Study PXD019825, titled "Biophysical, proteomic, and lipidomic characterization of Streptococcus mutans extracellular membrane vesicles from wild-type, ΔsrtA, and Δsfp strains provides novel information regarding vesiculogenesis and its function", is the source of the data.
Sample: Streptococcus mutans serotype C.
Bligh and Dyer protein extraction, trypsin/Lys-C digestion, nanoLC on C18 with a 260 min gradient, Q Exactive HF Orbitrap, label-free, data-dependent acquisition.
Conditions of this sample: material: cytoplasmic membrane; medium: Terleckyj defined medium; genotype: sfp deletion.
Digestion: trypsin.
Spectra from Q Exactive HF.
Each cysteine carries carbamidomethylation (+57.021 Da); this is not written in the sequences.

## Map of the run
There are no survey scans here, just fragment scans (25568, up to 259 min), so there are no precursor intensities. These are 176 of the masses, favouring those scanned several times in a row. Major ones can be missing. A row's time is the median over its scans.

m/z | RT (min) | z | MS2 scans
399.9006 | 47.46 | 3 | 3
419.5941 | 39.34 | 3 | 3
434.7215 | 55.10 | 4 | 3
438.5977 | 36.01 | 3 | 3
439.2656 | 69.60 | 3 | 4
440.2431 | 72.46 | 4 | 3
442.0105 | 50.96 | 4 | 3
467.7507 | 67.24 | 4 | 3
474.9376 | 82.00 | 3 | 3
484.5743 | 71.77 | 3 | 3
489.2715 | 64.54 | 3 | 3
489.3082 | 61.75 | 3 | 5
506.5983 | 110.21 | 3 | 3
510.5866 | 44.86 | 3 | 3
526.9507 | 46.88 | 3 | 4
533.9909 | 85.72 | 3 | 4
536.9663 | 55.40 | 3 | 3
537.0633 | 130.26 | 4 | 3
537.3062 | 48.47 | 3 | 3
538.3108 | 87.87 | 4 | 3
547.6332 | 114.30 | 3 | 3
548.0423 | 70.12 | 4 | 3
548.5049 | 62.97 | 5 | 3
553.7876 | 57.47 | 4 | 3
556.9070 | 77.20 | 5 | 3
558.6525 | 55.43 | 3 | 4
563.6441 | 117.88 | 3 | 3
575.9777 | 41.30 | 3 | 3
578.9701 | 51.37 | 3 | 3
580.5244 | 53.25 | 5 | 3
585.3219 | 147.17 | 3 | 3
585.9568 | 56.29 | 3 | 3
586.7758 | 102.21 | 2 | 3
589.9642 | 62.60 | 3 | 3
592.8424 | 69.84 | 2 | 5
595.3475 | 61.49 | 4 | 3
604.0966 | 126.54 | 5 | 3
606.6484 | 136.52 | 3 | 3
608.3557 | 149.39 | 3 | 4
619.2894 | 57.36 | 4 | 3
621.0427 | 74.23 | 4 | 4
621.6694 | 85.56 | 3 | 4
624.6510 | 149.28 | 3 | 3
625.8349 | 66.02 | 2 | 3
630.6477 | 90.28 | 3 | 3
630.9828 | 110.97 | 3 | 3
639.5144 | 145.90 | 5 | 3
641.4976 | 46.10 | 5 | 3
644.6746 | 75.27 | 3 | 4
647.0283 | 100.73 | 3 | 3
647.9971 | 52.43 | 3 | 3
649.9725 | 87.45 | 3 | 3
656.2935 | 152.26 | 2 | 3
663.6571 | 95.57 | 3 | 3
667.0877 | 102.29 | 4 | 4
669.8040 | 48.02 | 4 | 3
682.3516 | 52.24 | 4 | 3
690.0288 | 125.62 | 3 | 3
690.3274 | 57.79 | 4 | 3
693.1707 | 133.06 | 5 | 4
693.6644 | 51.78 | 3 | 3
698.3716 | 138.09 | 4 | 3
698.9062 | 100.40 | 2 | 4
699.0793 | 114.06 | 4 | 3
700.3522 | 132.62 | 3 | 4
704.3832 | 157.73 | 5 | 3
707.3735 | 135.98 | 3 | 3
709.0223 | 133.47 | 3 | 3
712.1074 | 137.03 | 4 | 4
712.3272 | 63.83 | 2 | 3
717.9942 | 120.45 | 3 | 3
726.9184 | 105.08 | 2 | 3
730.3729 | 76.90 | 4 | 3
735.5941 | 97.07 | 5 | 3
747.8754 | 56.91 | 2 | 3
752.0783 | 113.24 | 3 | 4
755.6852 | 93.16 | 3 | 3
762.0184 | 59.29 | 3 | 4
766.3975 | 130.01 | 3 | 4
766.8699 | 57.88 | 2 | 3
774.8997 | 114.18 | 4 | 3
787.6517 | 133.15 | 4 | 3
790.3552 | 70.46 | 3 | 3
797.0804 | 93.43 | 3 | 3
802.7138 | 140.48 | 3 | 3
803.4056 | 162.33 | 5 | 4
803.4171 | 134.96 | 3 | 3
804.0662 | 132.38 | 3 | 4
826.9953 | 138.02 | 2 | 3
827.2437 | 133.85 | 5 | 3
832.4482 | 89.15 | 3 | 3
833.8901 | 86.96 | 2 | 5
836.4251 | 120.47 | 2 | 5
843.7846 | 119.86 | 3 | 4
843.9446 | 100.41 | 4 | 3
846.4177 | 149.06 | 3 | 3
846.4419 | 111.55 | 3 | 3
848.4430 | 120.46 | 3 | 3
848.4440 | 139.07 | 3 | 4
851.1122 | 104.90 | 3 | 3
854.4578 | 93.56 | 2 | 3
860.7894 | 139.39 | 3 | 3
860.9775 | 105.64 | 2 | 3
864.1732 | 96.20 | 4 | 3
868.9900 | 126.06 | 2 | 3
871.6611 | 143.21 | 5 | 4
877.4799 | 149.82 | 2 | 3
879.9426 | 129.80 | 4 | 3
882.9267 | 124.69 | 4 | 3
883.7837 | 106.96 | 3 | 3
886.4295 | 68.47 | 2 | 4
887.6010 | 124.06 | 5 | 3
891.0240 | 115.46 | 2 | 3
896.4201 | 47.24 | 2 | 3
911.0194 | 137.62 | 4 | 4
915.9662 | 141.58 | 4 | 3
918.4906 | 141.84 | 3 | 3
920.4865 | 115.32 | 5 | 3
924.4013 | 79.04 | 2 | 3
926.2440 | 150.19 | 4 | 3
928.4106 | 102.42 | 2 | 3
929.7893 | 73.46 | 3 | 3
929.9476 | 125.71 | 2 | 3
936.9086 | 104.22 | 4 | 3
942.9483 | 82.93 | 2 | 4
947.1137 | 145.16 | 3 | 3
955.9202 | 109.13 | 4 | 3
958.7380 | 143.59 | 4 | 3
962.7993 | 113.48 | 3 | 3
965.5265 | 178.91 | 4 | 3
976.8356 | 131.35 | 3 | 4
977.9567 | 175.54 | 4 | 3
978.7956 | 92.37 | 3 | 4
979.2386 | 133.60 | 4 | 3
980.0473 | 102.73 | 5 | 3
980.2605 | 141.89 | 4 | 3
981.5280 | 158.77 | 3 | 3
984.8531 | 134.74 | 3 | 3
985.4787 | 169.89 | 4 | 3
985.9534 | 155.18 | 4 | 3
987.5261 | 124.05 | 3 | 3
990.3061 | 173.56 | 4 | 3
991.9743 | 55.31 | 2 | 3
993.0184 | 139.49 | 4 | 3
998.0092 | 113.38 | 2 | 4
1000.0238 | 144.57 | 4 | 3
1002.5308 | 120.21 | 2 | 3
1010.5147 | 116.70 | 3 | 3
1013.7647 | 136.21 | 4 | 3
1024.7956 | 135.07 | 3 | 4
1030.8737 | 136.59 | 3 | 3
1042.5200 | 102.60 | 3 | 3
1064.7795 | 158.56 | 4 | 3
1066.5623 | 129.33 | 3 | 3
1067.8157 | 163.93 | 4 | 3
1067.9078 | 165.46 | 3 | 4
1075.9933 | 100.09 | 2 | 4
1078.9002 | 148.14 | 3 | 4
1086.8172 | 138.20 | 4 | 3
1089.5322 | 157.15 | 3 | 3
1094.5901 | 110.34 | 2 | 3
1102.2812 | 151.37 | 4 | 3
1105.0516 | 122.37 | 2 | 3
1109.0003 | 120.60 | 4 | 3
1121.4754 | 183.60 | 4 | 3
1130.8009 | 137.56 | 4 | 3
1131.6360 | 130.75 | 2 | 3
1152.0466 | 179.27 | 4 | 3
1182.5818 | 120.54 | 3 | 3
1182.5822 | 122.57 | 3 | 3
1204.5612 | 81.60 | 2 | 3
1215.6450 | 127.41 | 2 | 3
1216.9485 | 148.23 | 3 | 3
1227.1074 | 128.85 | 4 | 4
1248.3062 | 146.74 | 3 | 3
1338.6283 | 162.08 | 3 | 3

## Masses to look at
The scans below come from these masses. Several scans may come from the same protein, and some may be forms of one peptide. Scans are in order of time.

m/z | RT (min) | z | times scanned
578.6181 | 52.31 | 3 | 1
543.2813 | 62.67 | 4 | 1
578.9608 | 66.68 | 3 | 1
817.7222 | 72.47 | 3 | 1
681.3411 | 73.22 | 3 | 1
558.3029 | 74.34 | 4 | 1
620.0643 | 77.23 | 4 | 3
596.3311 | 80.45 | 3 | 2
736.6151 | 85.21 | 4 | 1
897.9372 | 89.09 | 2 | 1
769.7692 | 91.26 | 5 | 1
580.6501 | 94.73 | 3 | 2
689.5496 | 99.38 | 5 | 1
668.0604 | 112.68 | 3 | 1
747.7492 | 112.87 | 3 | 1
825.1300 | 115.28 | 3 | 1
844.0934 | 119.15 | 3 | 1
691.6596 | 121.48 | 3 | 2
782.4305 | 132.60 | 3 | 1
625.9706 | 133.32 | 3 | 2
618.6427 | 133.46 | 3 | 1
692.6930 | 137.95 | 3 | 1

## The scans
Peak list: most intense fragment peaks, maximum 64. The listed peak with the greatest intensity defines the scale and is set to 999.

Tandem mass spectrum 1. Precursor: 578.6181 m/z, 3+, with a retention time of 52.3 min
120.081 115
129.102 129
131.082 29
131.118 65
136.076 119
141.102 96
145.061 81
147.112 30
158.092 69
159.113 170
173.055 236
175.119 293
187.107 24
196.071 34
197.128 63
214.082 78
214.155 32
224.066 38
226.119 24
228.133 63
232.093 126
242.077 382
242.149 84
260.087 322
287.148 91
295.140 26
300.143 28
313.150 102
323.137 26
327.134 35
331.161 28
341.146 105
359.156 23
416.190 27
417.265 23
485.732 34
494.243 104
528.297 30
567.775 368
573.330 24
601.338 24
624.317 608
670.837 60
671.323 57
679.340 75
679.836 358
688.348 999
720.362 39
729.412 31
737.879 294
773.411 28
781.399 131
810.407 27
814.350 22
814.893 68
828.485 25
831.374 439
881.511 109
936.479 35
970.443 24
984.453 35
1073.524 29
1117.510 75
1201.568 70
Best match: DGSVQLFRPNMNAER
Assignment confidence: 99%
Other possibilities: none found
Peak annotations:
175.119,y1
831.374,y7
416.190,y7^2+
494.243,y8^2+
567.775,y9^2+
624.317,y10^2+
688.348,y11^2+
737.879,y12^2+
781.399,y13^2+
173.055,b2
260.087,b3
359.156,b4
158.092,y1-NH3
814.350,y7-NH3
970.443,y8-NH3
485.732,y8-NH3^2+
1117.510,y9-NH3
679.340,y11-H2O^2+
679.836,y11-NH3^2+
242.077,b3-H2O
341.146,b4-H2O
671.323,b12-H2O^2+
145.061,a2
232.093,a3
331.161,a4
159.113,internal SV-CO
187.107,internal SV
214.155,internal QL-CO
228.133,internal VQ
242.149,internal QL
120.081,F immonium

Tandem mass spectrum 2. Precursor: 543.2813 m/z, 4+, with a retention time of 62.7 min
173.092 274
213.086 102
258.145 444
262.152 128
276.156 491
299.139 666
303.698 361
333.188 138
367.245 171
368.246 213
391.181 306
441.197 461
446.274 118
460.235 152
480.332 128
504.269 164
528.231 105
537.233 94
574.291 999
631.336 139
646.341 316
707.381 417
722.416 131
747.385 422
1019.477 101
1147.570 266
Best match: KLQEAHPDIDIYTAALDEK
Assignment confidence: 90%
Other possibilities: none found
Peak annotations:
276.156,y2
391.181,y3
504.269,y4
646.341,y6
747.385,y7
707.381,b6
460.235,b8^2+
1147.570,b10
574.291,b10^2+
258.145,y2-H2O
173.092,internal TA
213.086,internal PD
441.197,internal PDID

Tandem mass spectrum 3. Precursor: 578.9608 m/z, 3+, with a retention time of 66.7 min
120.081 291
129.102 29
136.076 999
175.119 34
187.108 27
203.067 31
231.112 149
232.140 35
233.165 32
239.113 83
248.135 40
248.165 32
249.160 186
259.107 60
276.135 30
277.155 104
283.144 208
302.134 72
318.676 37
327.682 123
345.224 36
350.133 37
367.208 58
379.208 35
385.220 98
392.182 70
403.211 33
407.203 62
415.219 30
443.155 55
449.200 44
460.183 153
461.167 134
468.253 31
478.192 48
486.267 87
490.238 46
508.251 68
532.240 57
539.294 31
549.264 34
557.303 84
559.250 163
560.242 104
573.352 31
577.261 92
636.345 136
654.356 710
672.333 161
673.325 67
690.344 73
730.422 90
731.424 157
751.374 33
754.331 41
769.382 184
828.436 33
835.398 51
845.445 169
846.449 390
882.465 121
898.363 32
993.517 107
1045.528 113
Best match: QFSDVIYLDPATHTK
Assignment confidence: 99%
Other possibilities: none found
Peak annotations:
385.220,y3
486.267,y4
557.303,y5
654.356,y6
327.682,y6^2+
769.382,y7
882.465,y8
1045.528,y9
276.135,b2
478.192,b4
577.261,b5
690.344,b6
129.102,y1-H2O
367.208,y3-H2O
468.253,y4-H2O
539.294,y5-H2O
636.345,y6-H2O
318.676,y6-H2O^2+
751.374,y7-H2O
259.107,b2-NH3
460.183,b4-H2O
461.167,b4-NH3
559.250,b5-H2O
672.333,b6-H2O
673.325,b6-NH3
835.398,b7-H2O
549.264,a5
203.067,internal SD
239.113,internal TH
249.160,internal IY-CO
277.155,internal IY
302.134,internal SDV
350.133,internal FSD
392.182,internal YLD
407.203,internal PATH
415.219,internal SDVI
449.200,internal FSDV
508.251,internal PATHT
120.081,F immonium
136.076,Y immonium

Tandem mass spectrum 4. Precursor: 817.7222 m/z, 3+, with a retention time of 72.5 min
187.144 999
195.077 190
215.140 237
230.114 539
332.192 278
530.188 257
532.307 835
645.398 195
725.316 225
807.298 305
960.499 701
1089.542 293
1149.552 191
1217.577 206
Best match: TLPDGYNMEVNQESNNISLGQK
Assignment confidence: 90%
Other possibilities: none found
Peak annotations:
332.192,y3
532.307,y5
645.398,y6
960.499,y9
1089.542,y10
215.140,b2
187.144,a2

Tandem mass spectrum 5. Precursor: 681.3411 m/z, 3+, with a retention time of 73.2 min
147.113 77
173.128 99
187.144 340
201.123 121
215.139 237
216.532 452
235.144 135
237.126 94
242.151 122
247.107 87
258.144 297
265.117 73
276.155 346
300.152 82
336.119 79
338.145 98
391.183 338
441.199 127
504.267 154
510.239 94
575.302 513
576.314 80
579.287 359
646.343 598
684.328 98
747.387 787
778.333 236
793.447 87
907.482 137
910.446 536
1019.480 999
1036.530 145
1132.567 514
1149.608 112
Relative to scan 2, this peptide measures about 128.09 Da lighter. The peaks in common include that scan's y2, y3, y4, y6 and y7. Shifted by that mass, divided by the ion's charge: scan 2's b6 to 579.287 (b5 here), b10 to 1019.480 (b9 here), b10^2+ to 510.239 (b9^2+ here).
Best match: LQEAHPDIDIYTAALDEK
Assignment confidence: 99%
Other possibilities: none found
Peak annotations:
147.113,y1
276.155,y2
391.183,y3
504.267,y4
575.302,y5
646.343,y6
747.387,y7
910.446,y8
242.151,b2
579.287,b5
1019.480,b9
510.239,b9^2+
1132.567,b10
258.144,y2-H2O
247.107,internal YT-H2O
265.117,internal YT
338.145,internal EAH
441.199,internal PDID

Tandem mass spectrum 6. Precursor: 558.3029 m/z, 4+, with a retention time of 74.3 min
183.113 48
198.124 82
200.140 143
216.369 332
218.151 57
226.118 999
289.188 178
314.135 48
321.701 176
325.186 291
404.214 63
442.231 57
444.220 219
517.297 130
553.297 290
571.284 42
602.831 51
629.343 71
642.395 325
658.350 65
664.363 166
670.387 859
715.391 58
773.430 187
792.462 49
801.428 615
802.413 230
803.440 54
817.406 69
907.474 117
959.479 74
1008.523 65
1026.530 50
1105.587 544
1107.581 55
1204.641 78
Best match: TADRLLMPQVPTDKFIDAAK
Assignment confidence: 99%
Other possibilities: none found
Peak annotations:
218.151,y2
289.188,y3
404.214,y4
517.297,y5
664.363,y6
792.462,y7
907.474,y8
1008.523,y9
1105.587,y10
553.297,y10^2+
1204.641,y11
602.831,y11^2+
715.391,y13^2+
444.220,b4
670.387,b6
801.428,b7
1026.530,b9
200.140,y2-H2O
658.350,y12-NH3^2+
1107.581,b10-H2O
642.395,a6
773.430,a7
198.124,internal PQ-CO
226.118,internal PQ
314.135,internal PTD
325.186,internal PQV
442.231,internal PTDK

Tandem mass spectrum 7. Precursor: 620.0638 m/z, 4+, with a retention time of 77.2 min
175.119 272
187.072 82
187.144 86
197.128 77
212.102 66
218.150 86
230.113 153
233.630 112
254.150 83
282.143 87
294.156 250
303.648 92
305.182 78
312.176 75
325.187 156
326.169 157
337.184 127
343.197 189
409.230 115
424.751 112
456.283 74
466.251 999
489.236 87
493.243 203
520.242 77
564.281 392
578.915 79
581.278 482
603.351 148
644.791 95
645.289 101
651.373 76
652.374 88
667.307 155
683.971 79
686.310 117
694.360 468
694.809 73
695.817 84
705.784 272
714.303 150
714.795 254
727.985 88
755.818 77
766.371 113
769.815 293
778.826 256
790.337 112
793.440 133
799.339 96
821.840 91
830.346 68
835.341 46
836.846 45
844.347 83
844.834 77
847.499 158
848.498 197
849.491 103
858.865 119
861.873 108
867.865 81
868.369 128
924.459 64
Best match: VGHIGMYRDEETLEPVEYLVK
Assignment confidence: 60%
Other possibilities: none of these 40%
Peak annotations:
651.373,y5
847.499,y7
294.156,b3
694.809,b12^2+
686.310,b12-NH3^2+

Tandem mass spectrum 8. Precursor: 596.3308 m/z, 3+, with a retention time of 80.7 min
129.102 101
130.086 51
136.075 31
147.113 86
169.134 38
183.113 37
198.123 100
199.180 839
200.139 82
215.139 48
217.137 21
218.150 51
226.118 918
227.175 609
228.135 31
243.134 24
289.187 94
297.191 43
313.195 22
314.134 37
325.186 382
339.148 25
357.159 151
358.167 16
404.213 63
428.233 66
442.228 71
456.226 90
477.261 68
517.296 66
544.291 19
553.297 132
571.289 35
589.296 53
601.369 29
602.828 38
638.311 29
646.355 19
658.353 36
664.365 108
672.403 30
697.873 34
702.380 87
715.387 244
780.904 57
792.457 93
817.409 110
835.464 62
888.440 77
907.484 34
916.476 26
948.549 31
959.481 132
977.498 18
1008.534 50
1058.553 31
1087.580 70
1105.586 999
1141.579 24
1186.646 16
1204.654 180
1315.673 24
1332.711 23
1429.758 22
Against scan 6, the neutral mass is about 443.21 Da lighter. Recurring here: scan 6's y7, y8, y9, y10, y10^2+, y11, y11^2+ and y13^2+. Moved by the same mass: that scan's b6 to 227.175 (b2 here).
Best match: LLMPQVPTDKFIDAAK
Assignment confidence: 99%
Other possibilities: none found
Peak annotations:
147.113,y1
218.150,y2
289.187,y3
404.213,y4
517.296,y5
664.365,y6
792.457,y7
907.484,y8
1008.534,y9
1105.586,y10
553.297,y10^2+
1204.654,y11
602.828,y11^2+
1332.711,y12
1429.758,y13
715.387,y13^2+
477.261,y13^3+
780.904,y14^2+
227.175,b2
129.102,y1-H2O
130.086,y1-NH3
200.139,y2-H2O
646.355,y6-H2O
1087.580,y10-H2O
544.291,y10-H2O^2+
1186.646,y11-H2O
1315.673,y12-NH3
658.353,y12-NH3^2+
199.180,a2
198.123,internal PQ-CO
226.118,internal PQ
228.135,internal QV
314.134,internal PTD
325.186,internal PQV
357.159,internal MPQ
442.228,internal PTDK
456.226,internal MPQV
589.296,internal PTDKF
638.311,internal PQVPTD
702.380,internal PTDKFI

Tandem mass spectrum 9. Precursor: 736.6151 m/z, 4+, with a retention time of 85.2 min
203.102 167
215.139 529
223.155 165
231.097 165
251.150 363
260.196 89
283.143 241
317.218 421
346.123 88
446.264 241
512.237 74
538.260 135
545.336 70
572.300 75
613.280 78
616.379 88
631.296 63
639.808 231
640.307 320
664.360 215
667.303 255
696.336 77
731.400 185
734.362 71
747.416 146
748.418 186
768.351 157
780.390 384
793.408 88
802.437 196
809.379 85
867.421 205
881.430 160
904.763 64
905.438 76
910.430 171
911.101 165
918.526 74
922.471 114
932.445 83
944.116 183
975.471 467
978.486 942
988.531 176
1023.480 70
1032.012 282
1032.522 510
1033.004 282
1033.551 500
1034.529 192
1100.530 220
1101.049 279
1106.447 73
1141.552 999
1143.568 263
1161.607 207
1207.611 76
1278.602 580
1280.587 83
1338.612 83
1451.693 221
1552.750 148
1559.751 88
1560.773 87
Best match: LTEDATLHISESSPALHYGQEAFEGLK
Assignment confidence: 99%
Other possibilities: none found
Peak annotations:
260.196,y2
317.218,y3
446.264,y4
664.360,y6
793.408,y7
978.486,y9
1141.552,y10
1278.602,y11
639.808,y11^2+
780.390,y14^2+
867.421,y16^2+
975.471,y18^2+
1032.012,y19^2+
1100.530,y20^2+
1207.611,y22^2+
910.430,y25^3+
944.116,y26^3+
215.139,b2
631.296,b6
881.430,b8
1552.750,b15
1023.480,y19-NH3^2+
512.237,b5-H2O
613.280,b6-H2O
640.307,b12-H2O^2+
203.102,internal TE-CO
223.155,internal LH-CO
231.097,internal TE
251.150,internal LH
346.123,internal TED
1032.522,y19^2+ iso1

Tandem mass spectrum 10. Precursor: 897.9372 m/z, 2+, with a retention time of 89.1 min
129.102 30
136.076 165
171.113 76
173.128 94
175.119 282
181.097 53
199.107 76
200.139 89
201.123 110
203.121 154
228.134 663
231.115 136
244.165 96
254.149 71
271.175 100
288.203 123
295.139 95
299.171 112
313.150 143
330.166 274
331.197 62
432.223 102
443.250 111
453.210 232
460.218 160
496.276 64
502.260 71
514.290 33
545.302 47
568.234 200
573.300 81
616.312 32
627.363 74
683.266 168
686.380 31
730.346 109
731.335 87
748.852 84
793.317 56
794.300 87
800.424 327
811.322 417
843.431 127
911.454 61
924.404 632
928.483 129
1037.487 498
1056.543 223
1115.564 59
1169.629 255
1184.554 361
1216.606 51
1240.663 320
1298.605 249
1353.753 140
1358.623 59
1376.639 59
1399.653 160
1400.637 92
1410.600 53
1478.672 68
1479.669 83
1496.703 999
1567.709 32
Best match: GGLAPTNFLIQDDYDR
Assignment confidence: 99%
Other possibilities: none found
Peak annotations:
175.119,y1
453.210,y3
568.234,y4
683.266,y5
811.322,y6
924.404,y7
1037.487,y8
1184.554,y9
1298.605,y10
1399.653,y11
1496.703,y12
748.852,y12^2+
228.134,b3
299.171,b4
793.317,y6-H2O
794.300,y6-NH3
1478.672,y12-H2O
1479.669,y12-NH3
200.139,a3
271.175,a4
171.113,internal GL
181.097,internal PT-H2O
199.107,internal PT
295.139,internal PTN-H2O
313.150,internal PTN
460.218,internal PTNF
573.300,internal PTNFL
136.076,Y immonium
Likely interfering peptide: SLEIIALQQPVSNDLR/2 at m/z 898.50, with b2 201.123, y2 288.203, b3 330.166, b4 443.250, y7 800.424, y8 928.483, y9 1056.543, y10 1169.629, y11 1240.663, y12 1353.753

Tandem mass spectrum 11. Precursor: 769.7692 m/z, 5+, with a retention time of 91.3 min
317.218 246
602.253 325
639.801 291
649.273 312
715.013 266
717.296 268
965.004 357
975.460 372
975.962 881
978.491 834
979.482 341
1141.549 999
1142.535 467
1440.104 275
Compared with scan 9, the neutral mass is about 901.38 Da heavier. Recurring here: that scan's y3, y9, y10, y11^2+ and y18^2+.
Best match: DGKWDDGKLTEDATLHISESSPALHYGQEAFEGLK
Assignment confidence: 60%
Other possibilities: none of these 40%
Peak annotations:
317.218,y3
978.491,y9
1141.549,y10
639.801,y11^2+
975.460,y18^2+
602.253,b5
717.296,b6

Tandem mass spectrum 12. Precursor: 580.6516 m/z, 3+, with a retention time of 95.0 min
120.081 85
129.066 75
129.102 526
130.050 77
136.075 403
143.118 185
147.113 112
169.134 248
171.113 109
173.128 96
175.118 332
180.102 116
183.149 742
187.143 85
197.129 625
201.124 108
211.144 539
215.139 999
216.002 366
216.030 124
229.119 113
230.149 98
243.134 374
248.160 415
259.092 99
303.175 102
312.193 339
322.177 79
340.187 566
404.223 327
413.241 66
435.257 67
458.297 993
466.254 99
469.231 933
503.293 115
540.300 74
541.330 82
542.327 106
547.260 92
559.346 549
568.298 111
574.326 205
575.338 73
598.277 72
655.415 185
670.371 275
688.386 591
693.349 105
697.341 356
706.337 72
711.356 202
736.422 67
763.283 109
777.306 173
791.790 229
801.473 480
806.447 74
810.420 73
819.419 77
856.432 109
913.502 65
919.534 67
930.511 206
Best match: ELPLEEVEIETPITK
Assignment confidence: 90%
Other possibilities: none found
Peak annotations:
147.113,y1
248.160,y2
458.297,y4
559.346,y5
688.386,y6
801.473,y7
930.511,y8
243.134,b2
340.187,b3
711.356,b6
810.420,b7
129.102,y1-H2O
230.149,y2-H2O
541.330,y5-H2O
670.371,y6-H2O
322.177,b3-H2O
435.257,b4-H2O
693.349,b6-H2O
215.139,a2
312.193,a3
183.149,internal LP-CO
201.124,internal EV-CO
211.144,internal LP
229.119,internal EV
259.092,internal EE
413.241,internal TPIT
469.231,internal PLEE
568.298,internal PLEEV
697.341,internal PLEEVE

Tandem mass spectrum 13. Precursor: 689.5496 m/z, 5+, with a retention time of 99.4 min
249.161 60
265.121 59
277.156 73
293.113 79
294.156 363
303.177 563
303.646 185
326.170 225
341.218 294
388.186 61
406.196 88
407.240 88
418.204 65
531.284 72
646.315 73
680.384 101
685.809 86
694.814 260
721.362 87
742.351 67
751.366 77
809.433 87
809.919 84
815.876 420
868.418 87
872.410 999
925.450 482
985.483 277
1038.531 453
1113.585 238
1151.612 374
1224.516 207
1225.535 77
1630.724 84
Best match: VGHIGMYRDEETLEPVEYLVKLPEDIDQR
Assignment confidence: 99%
Other possibilities: none found
Peak annotations:
303.177,y2
418.204,y3
531.284,y4
646.315,y5
388.186,y6^2+
872.410,y7
985.483,y8
1113.585,y9
809.433,y13^2+
294.156,b3
407.240,b4
694.814,b12^2+
751.366,b13^2+
815.876,b14^2+
685.809,b12-H2O^2+
742.351,b13-H2O^2+
249.161,internal YL-CO
277.156,internal YL
293.113,internal EY
326.170,internal EPV
406.196,internal EYL

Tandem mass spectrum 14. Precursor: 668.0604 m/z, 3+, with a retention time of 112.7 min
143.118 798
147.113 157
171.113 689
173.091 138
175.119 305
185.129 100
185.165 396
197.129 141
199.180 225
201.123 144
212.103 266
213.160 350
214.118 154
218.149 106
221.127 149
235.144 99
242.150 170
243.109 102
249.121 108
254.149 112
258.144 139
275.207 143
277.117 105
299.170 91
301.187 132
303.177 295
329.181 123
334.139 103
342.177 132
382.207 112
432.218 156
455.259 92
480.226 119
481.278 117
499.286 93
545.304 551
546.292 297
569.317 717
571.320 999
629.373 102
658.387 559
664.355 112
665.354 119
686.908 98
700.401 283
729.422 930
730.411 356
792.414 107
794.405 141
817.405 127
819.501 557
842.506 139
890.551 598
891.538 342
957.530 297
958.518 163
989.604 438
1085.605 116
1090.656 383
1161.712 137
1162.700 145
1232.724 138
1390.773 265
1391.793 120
Best match: GLATGVIGTAATVAGAVFAVKK
Assignment confidence: 99%
Other possibilities: none found
Peak annotations:
147.113,y1
275.207,y2
819.501,y8
890.551,y9
989.604,y10
1090.656,y11
1161.712,y12
1232.724,y13
171.113,b2
242.150,b3
499.286,b6
658.387,y14-H2O^2+
686.908,y15-H2O^2+
382.207,b5-H2O
481.278,b6-H2O
143.118,a2
258.144,internal TGV
299.170,internal VAGA
329.181,internal ATGV
Likely interfering peptide: VLADFAEATQDIAIIEQR/3 at m/z 668.35, with y1 175.119, b2 213.160, y2 303.177, y3 432.218, y4 545.304, b5 546.292, y6 729.422, b8 817.405, y7 842.506, y8 957.530

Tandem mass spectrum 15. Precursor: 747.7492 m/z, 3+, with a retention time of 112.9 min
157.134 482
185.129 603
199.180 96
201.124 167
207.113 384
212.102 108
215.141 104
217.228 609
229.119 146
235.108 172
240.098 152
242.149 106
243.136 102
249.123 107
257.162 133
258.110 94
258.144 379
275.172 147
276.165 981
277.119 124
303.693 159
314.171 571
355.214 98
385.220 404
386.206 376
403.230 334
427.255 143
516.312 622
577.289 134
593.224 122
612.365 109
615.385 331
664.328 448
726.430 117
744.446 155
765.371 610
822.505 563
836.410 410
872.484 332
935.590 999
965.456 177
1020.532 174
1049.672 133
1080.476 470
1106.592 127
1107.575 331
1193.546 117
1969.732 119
Best match: ALLKDAPLLILDEATSSVDTR
Assignment confidence: 85%
Other possibilities: none of these 15%
Peak annotations:
276.165,y2
577.289,y5
664.328,y6
765.371,y7
836.410,y8
965.456,y9
1080.476,y10
1193.546,y11
185.129,b2
612.365,b6
355.214,b7^2+
822.505,b8
935.590,b9
1020.532,y19-NH3^2+
157.134,a2
201.124,internal LD-CO
229.119,internal LD
Likely interfering peptide: LAEIFNSEDISFEQVLQQK/3 at m/z 746.71, with y2 275.172, b3 314.171, y3 403.230, b4 427.255, y4 516.312, y7 872.484

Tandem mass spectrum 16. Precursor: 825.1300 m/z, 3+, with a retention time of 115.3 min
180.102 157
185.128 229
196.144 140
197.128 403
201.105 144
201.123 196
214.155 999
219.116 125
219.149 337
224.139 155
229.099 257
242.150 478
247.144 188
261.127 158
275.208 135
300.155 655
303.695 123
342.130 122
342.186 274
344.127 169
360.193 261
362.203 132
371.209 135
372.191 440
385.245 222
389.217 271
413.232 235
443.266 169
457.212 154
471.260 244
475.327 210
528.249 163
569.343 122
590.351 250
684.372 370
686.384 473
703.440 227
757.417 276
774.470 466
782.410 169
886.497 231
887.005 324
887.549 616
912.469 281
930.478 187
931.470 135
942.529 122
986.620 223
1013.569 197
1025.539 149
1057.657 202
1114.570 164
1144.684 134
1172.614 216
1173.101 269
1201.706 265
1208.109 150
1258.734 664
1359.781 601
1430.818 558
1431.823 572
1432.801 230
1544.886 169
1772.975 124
Best match: QIFVVDPMLATGGSAVLAIDSLKK
Assignment confidence: 99%
Other possibilities: none found
Peak annotations:
275.208,y2
475.327,y4
590.351,y5
703.440,y6
774.470,y7
887.549,y8
986.620,y9
1057.657,y10
1144.684,y11
1201.706,y12
1258.734,y13
1359.781,y14
1430.818,y15
886.497,y18^2+
242.150,b2
389.217,b3
930.478,b8
224.139,b2-H2O
371.209,b3-H2O
372.191,b3-NH3
471.260,b4-NH3
569.343,b5-H2O
684.372,b6-H2O
782.410,b7-NH3
912.469,b8-H2O
1025.539,b9-H2O
214.155,a2
201.105,internal PM-CO
201.123,internal SL
219.149,internal FV-CO
229.099,internal PM
247.144,internal FV
342.186,internal PML
344.127,internal DPM
457.212,internal DPML
887.005,y18^2+ iso1
1431.823,y15 iso1
Likely interfering peptide: LADIIM[Oxidation]VLAPDEIQKDIYKDEIAPNLSAGK/4 at m/z 825.69, with b2 185.128, b3 300.155, y4 362.203, y7 686.384, y8 757.417, y11 1114.570

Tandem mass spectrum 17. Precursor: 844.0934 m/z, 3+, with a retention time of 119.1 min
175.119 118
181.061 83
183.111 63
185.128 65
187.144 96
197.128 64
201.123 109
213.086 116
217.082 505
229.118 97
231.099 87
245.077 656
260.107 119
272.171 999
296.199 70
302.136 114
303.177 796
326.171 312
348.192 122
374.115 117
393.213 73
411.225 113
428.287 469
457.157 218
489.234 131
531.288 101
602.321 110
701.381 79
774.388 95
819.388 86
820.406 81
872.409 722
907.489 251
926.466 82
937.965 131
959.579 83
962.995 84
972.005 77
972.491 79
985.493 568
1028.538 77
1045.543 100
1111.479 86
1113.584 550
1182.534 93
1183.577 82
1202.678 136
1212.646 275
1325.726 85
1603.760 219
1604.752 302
Against scan 13, the neutral mass is about 913.45 Da lighter. The peaks in common include scan 13's y2, y4, y7, y8 and y9.
Best match: DEETLEPVEYLVKLPEDIDQR
Assignment confidence: 99%
Other possibilities: none found
Peak annotations:
175.119,y1
303.177,y2
531.288,y4
872.409,y7
985.493,y8
1113.584,y9
1212.646,y10
1325.726,y11
907.489,y15^2+
972.005,y16^2+
1028.538,y17^2+
245.077,b2
374.115,b3
962.995,y16-H2O^2+
457.157,b4-H2O
217.082,a2
197.128,internal PV
201.123,internal VE-CO
213.086,internal ET-H2O
229.118,internal VE
231.099,internal ET
326.171,internal EPV
489.234,internal PVEY
602.321,internal PVEYL
701.381,internal PVEYLV

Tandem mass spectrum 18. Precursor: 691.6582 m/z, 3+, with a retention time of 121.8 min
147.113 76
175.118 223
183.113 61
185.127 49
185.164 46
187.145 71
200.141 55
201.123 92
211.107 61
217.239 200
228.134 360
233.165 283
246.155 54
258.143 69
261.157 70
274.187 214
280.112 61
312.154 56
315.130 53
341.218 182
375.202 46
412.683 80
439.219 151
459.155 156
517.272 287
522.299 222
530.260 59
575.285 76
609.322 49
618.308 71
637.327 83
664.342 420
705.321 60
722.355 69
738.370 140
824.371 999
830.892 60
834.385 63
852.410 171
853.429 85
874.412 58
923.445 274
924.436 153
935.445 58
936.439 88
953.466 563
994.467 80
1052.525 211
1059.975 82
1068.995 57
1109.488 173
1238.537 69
Best match: FIAENFLEDAVCFNEVR
Assignment confidence: 90%
Other possibilities: none found
Peak annotations:
175.118,y1
274.187,y2
517.272,y4
664.342,y5
824.371,y6
412.683,y6^2+
923.445,y7
994.467,y8
1109.488,y9
1238.537,y10
261.157,b2
575.285,b5
722.355,b6
705.321,b6-NH3
233.165,a2
185.127,internal IA
315.130,internal AEN
375.202,internal NFL
Likely interfering peptide: VQLVGDDFFVTNTDYLAR/3 at m/z 691.68, with b2 228.134, y2 246.155, b3 341.218, y4 522.299, y5 637.327, y8 953.466

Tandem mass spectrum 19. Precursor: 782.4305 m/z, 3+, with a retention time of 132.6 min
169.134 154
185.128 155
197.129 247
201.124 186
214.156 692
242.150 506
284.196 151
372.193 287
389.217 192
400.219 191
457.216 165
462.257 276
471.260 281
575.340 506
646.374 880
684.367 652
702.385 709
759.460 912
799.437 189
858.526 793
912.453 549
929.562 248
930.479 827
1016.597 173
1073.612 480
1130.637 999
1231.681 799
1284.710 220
Compared with scan 16, the neutral mass is about 128.10 Da lighter. The peaks in common include that scan's b2, b3 and b8. Shifted by that mass: scan 16's y5 to 462.257 (y4 here), y6 to 575.340 (y5 here), y7 to 646.374 (y6 here), y8 to 759.460 (y7 here), y9 to 858.526 (y8 here).
Best match: QIFVVDPMLATGGSAVLAIDSLK
Assignment confidence: 99%
Other possibilities: none found
Peak annotations:
462.257,y4
575.340,y5
646.374,y6
759.460,y7
858.526,y8
929.562,y9
1016.597,y10
1073.612,y11
1130.637,y12
1231.681,y13
242.150,b2
389.217,b3
702.385,b6
799.437,b7
930.479,b8
1284.710,y14-H2O
372.193,b3-NH3
471.260,b4-NH3
684.367,b6-H2O
912.453,b8-H2O
214.156,a2
185.128,internal LA
201.124,internal SL
284.196,internal AVL

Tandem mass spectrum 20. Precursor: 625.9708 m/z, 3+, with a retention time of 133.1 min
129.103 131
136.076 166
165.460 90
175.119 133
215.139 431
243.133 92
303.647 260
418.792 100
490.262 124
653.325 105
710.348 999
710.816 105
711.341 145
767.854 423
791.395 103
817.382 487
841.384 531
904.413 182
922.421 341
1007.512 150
Best match: ELVNEIAMLMGYEVSR + a sodium ion in place of a proton (+21.982 Da) (site open)
Assignment confidence: 90%
Other possibilities: none found
Peak annotations:
175.119,y1
490.262,y4
653.325,y5
710.348,y6
841.384,y7
767.854,y13^2+
817.382,y14^2+
243.133,b2
791.395,b7
922.421,b8
904.413,b8-H2O
215.139,a2
136.076,Y immonium

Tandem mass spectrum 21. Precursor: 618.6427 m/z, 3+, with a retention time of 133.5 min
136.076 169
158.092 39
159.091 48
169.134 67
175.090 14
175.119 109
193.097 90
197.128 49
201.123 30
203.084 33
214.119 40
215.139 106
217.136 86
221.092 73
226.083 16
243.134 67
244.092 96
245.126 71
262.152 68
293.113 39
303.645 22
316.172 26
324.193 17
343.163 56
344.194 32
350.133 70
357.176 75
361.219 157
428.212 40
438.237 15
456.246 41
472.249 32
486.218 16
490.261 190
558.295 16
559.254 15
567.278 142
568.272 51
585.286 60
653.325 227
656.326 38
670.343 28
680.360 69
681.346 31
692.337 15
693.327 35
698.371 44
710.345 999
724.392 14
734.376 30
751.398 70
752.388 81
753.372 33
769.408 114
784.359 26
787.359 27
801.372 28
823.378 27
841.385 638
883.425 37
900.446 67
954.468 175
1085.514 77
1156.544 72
Against scan 20, the neutral mass is about 21.98 Da lighter. Shared peaks include scan 20's b2, y1, y4, y5, y6 and y7. Shifted by that mass: that scan's b7 to 769.408, b8 to 900.446.
Best match: ELVNEIAMLMGYEVSR
Assignment confidence: 99%
Other possibilities: none found
Peak annotations:
175.119,y1
262.152,y2
361.219,y3
490.261,y4
653.325,y5
710.345,y6
841.385,y7
954.468,y8
1085.514,y9
1156.544,y10
243.134,b2
456.246,b4
585.286,b5
698.371,b6
769.408,b7
900.446,b8
158.092,y1-NH3
245.126,y2-NH3
344.194,y3-NH3
472.249,y4-H2O
692.337,y6-H2O
823.378,y7-H2O
324.193,b3-H2O
438.237,b4-H2O
567.278,b5-H2O
680.360,b6-H2O
681.346,b6-NH3
751.398,b7-H2O
752.388,b7-NH3
883.425,b8-NH3
215.139,a2
175.090,internal AM-CO
193.097,internal GY-CO
203.084,internal AM
214.119,internal VN
221.092,internal GY
226.083,internal NE-H2O
244.092,internal NE
293.113,internal YE
343.163,internal VNE
350.133,internal GYE
357.176,internal NEI
428.212,internal NEIA
136.076,Y immonium

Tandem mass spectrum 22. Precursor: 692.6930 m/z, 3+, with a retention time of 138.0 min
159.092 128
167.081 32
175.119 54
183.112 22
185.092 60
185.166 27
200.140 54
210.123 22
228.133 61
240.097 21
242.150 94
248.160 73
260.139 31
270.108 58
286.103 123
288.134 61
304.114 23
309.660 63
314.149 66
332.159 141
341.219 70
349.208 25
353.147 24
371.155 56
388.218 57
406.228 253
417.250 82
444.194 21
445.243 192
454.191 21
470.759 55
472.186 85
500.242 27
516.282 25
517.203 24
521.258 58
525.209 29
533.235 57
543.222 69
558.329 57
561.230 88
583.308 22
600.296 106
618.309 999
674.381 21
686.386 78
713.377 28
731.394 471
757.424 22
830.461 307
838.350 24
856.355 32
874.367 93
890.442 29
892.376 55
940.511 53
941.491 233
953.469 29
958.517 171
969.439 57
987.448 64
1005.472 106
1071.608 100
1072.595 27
Best match: NSTWAPSFLIQVLPDGTTK as its M+1 isotope
Assignment confidence: 90%
Other possibilities: none found
Peak annotations:
248.160,y2
349.208,y3
406.228,y4
521.258,y5
618.309,y6
309.660,y6^2+
731.394,y7
830.461,y8
958.517,y9
1071.608,y10
388.218,y4-H2O
600.296,y6-H2O
713.377,y7-H2O
940.511,y9-H2O
941.491,y9-NH3
470.759,y9-H2O^2+
286.103,b3-NH3
472.186,b4-NH3
543.222,b5-NH3
874.367,b8-NH3
987.448,b9-NH3
167.081,internal PS-H2O
185.092,internal PS
200.140,internal QV-CO
228.133,internal QV
242.150,internal IQ
260.139,internal TW-CO
270.108,internal PDG
288.134,internal TW
314.149,internal PSF-H2O
332.159,internal PSF
341.219,internal IQV
371.155,internal PDGT
445.243,internal PSFL
558.329,internal PSFLI
686.386,internal PSFLIQ
159.092,W immonium

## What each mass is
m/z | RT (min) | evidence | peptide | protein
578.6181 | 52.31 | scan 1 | DGSVQLFRPNMNAER | Branched-chain-amino-acid aminotransferase (A0AAX1K3V3)
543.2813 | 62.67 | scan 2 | KLQEAHPDIDIYTAALDEK | upp
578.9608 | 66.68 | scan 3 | QFSDVIYLDPATHTK | Branched-chain-amino-acid aminotransferase (A0AAX1K3V3)
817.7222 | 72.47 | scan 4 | TLPDGYNMEVNQESNNISLGQK | ABC transporter ATP-binding protein (A0AAX1K461)
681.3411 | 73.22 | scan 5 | LQEAHPDIDIYTAALDEK | upp
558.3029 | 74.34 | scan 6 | TADRLLMPQVPTDKFIDAAK | Branched-chain-amino-acid aminotransferase (A0AAX1K3V3)
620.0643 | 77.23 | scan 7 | VGHIGMYRDEETLEPVEYLVK (uncertain) | upp, if the peptide is right
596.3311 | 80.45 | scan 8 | LLMPQVPTDKFIDAAK | Branched-chain-amino-acid aminotransferase (A0AAX1K3V3)
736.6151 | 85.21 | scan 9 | LTEDATLHISESSPALHYGQEAFEGLK | Branched-chain-amino-acid aminotransferase (A0AAX1K3V3)
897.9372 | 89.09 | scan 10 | GGLAPTNFLIQDDYDR | Branched-chain-amino-acid aminotransferase (A0AAX1K3V3)
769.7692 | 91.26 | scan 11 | DGKWDDGKLTEDATLHISESSPALHYGQEAFEGLK (uncertain) | Branched-chain-amino-acid aminotransferase (A0AAX1K3V3), if the peptide is right
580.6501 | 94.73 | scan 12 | ELPLEEVEIETPITK | upp
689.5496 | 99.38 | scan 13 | VGHIGMYRDEETLEPVEYLVKLPEDIDQR | upp
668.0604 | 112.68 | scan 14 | GLATGVIGTAATVAGAVFAVKK | DUF3042 family protein (A0AAX1K322)
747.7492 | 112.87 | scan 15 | ALLKDAPLLILDEATSSVDTR | ABC transporter ATP-binding protein (A0AAX1K4F0)
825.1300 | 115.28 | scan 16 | QIFVVDPMLATGGSAVLAIDSLKK | upp
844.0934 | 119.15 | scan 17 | DEETLEPVEYLVKLPEDIDQR | upp
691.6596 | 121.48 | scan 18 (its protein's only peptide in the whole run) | FIAENFLEDAVCFNEVR | deoD (rests on one peptide)
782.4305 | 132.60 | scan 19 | QIFVVDPMLATGGSAVLAIDSLK | upp
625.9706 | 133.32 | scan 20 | ELVNEIAMLMGYEVSR with a sodium ion in place of a proton (+21.982 Da) (unlocalised) | upp
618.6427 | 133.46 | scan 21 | ELVNEIAMLMGYEVSR | upp
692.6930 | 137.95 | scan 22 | NSTWAPSFLIQVLPDGTTK as its M+1 isotope | ftf

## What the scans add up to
- Scans 1, 3, 6, 8, 9 and 10: 6 peptides of Branched-chain-amino-acid aminotransferase (IGS65_002285, A0AAX1K3V3). These scans cover residues 35-61, 67-81, 85-104, 159-174 and 203-217 of its 341 residues. Scan 11 may belong here too.
- Scans 2, 5, 12, 13, 16, 17, 19, 20 and 21: 8 peptides of Uracil phosphoribosyltransferase (upp, Q8DST6). These scans cover residues 31-61, 97-149 and 169-187 of its 209 residues. Scan 7 may belong here too.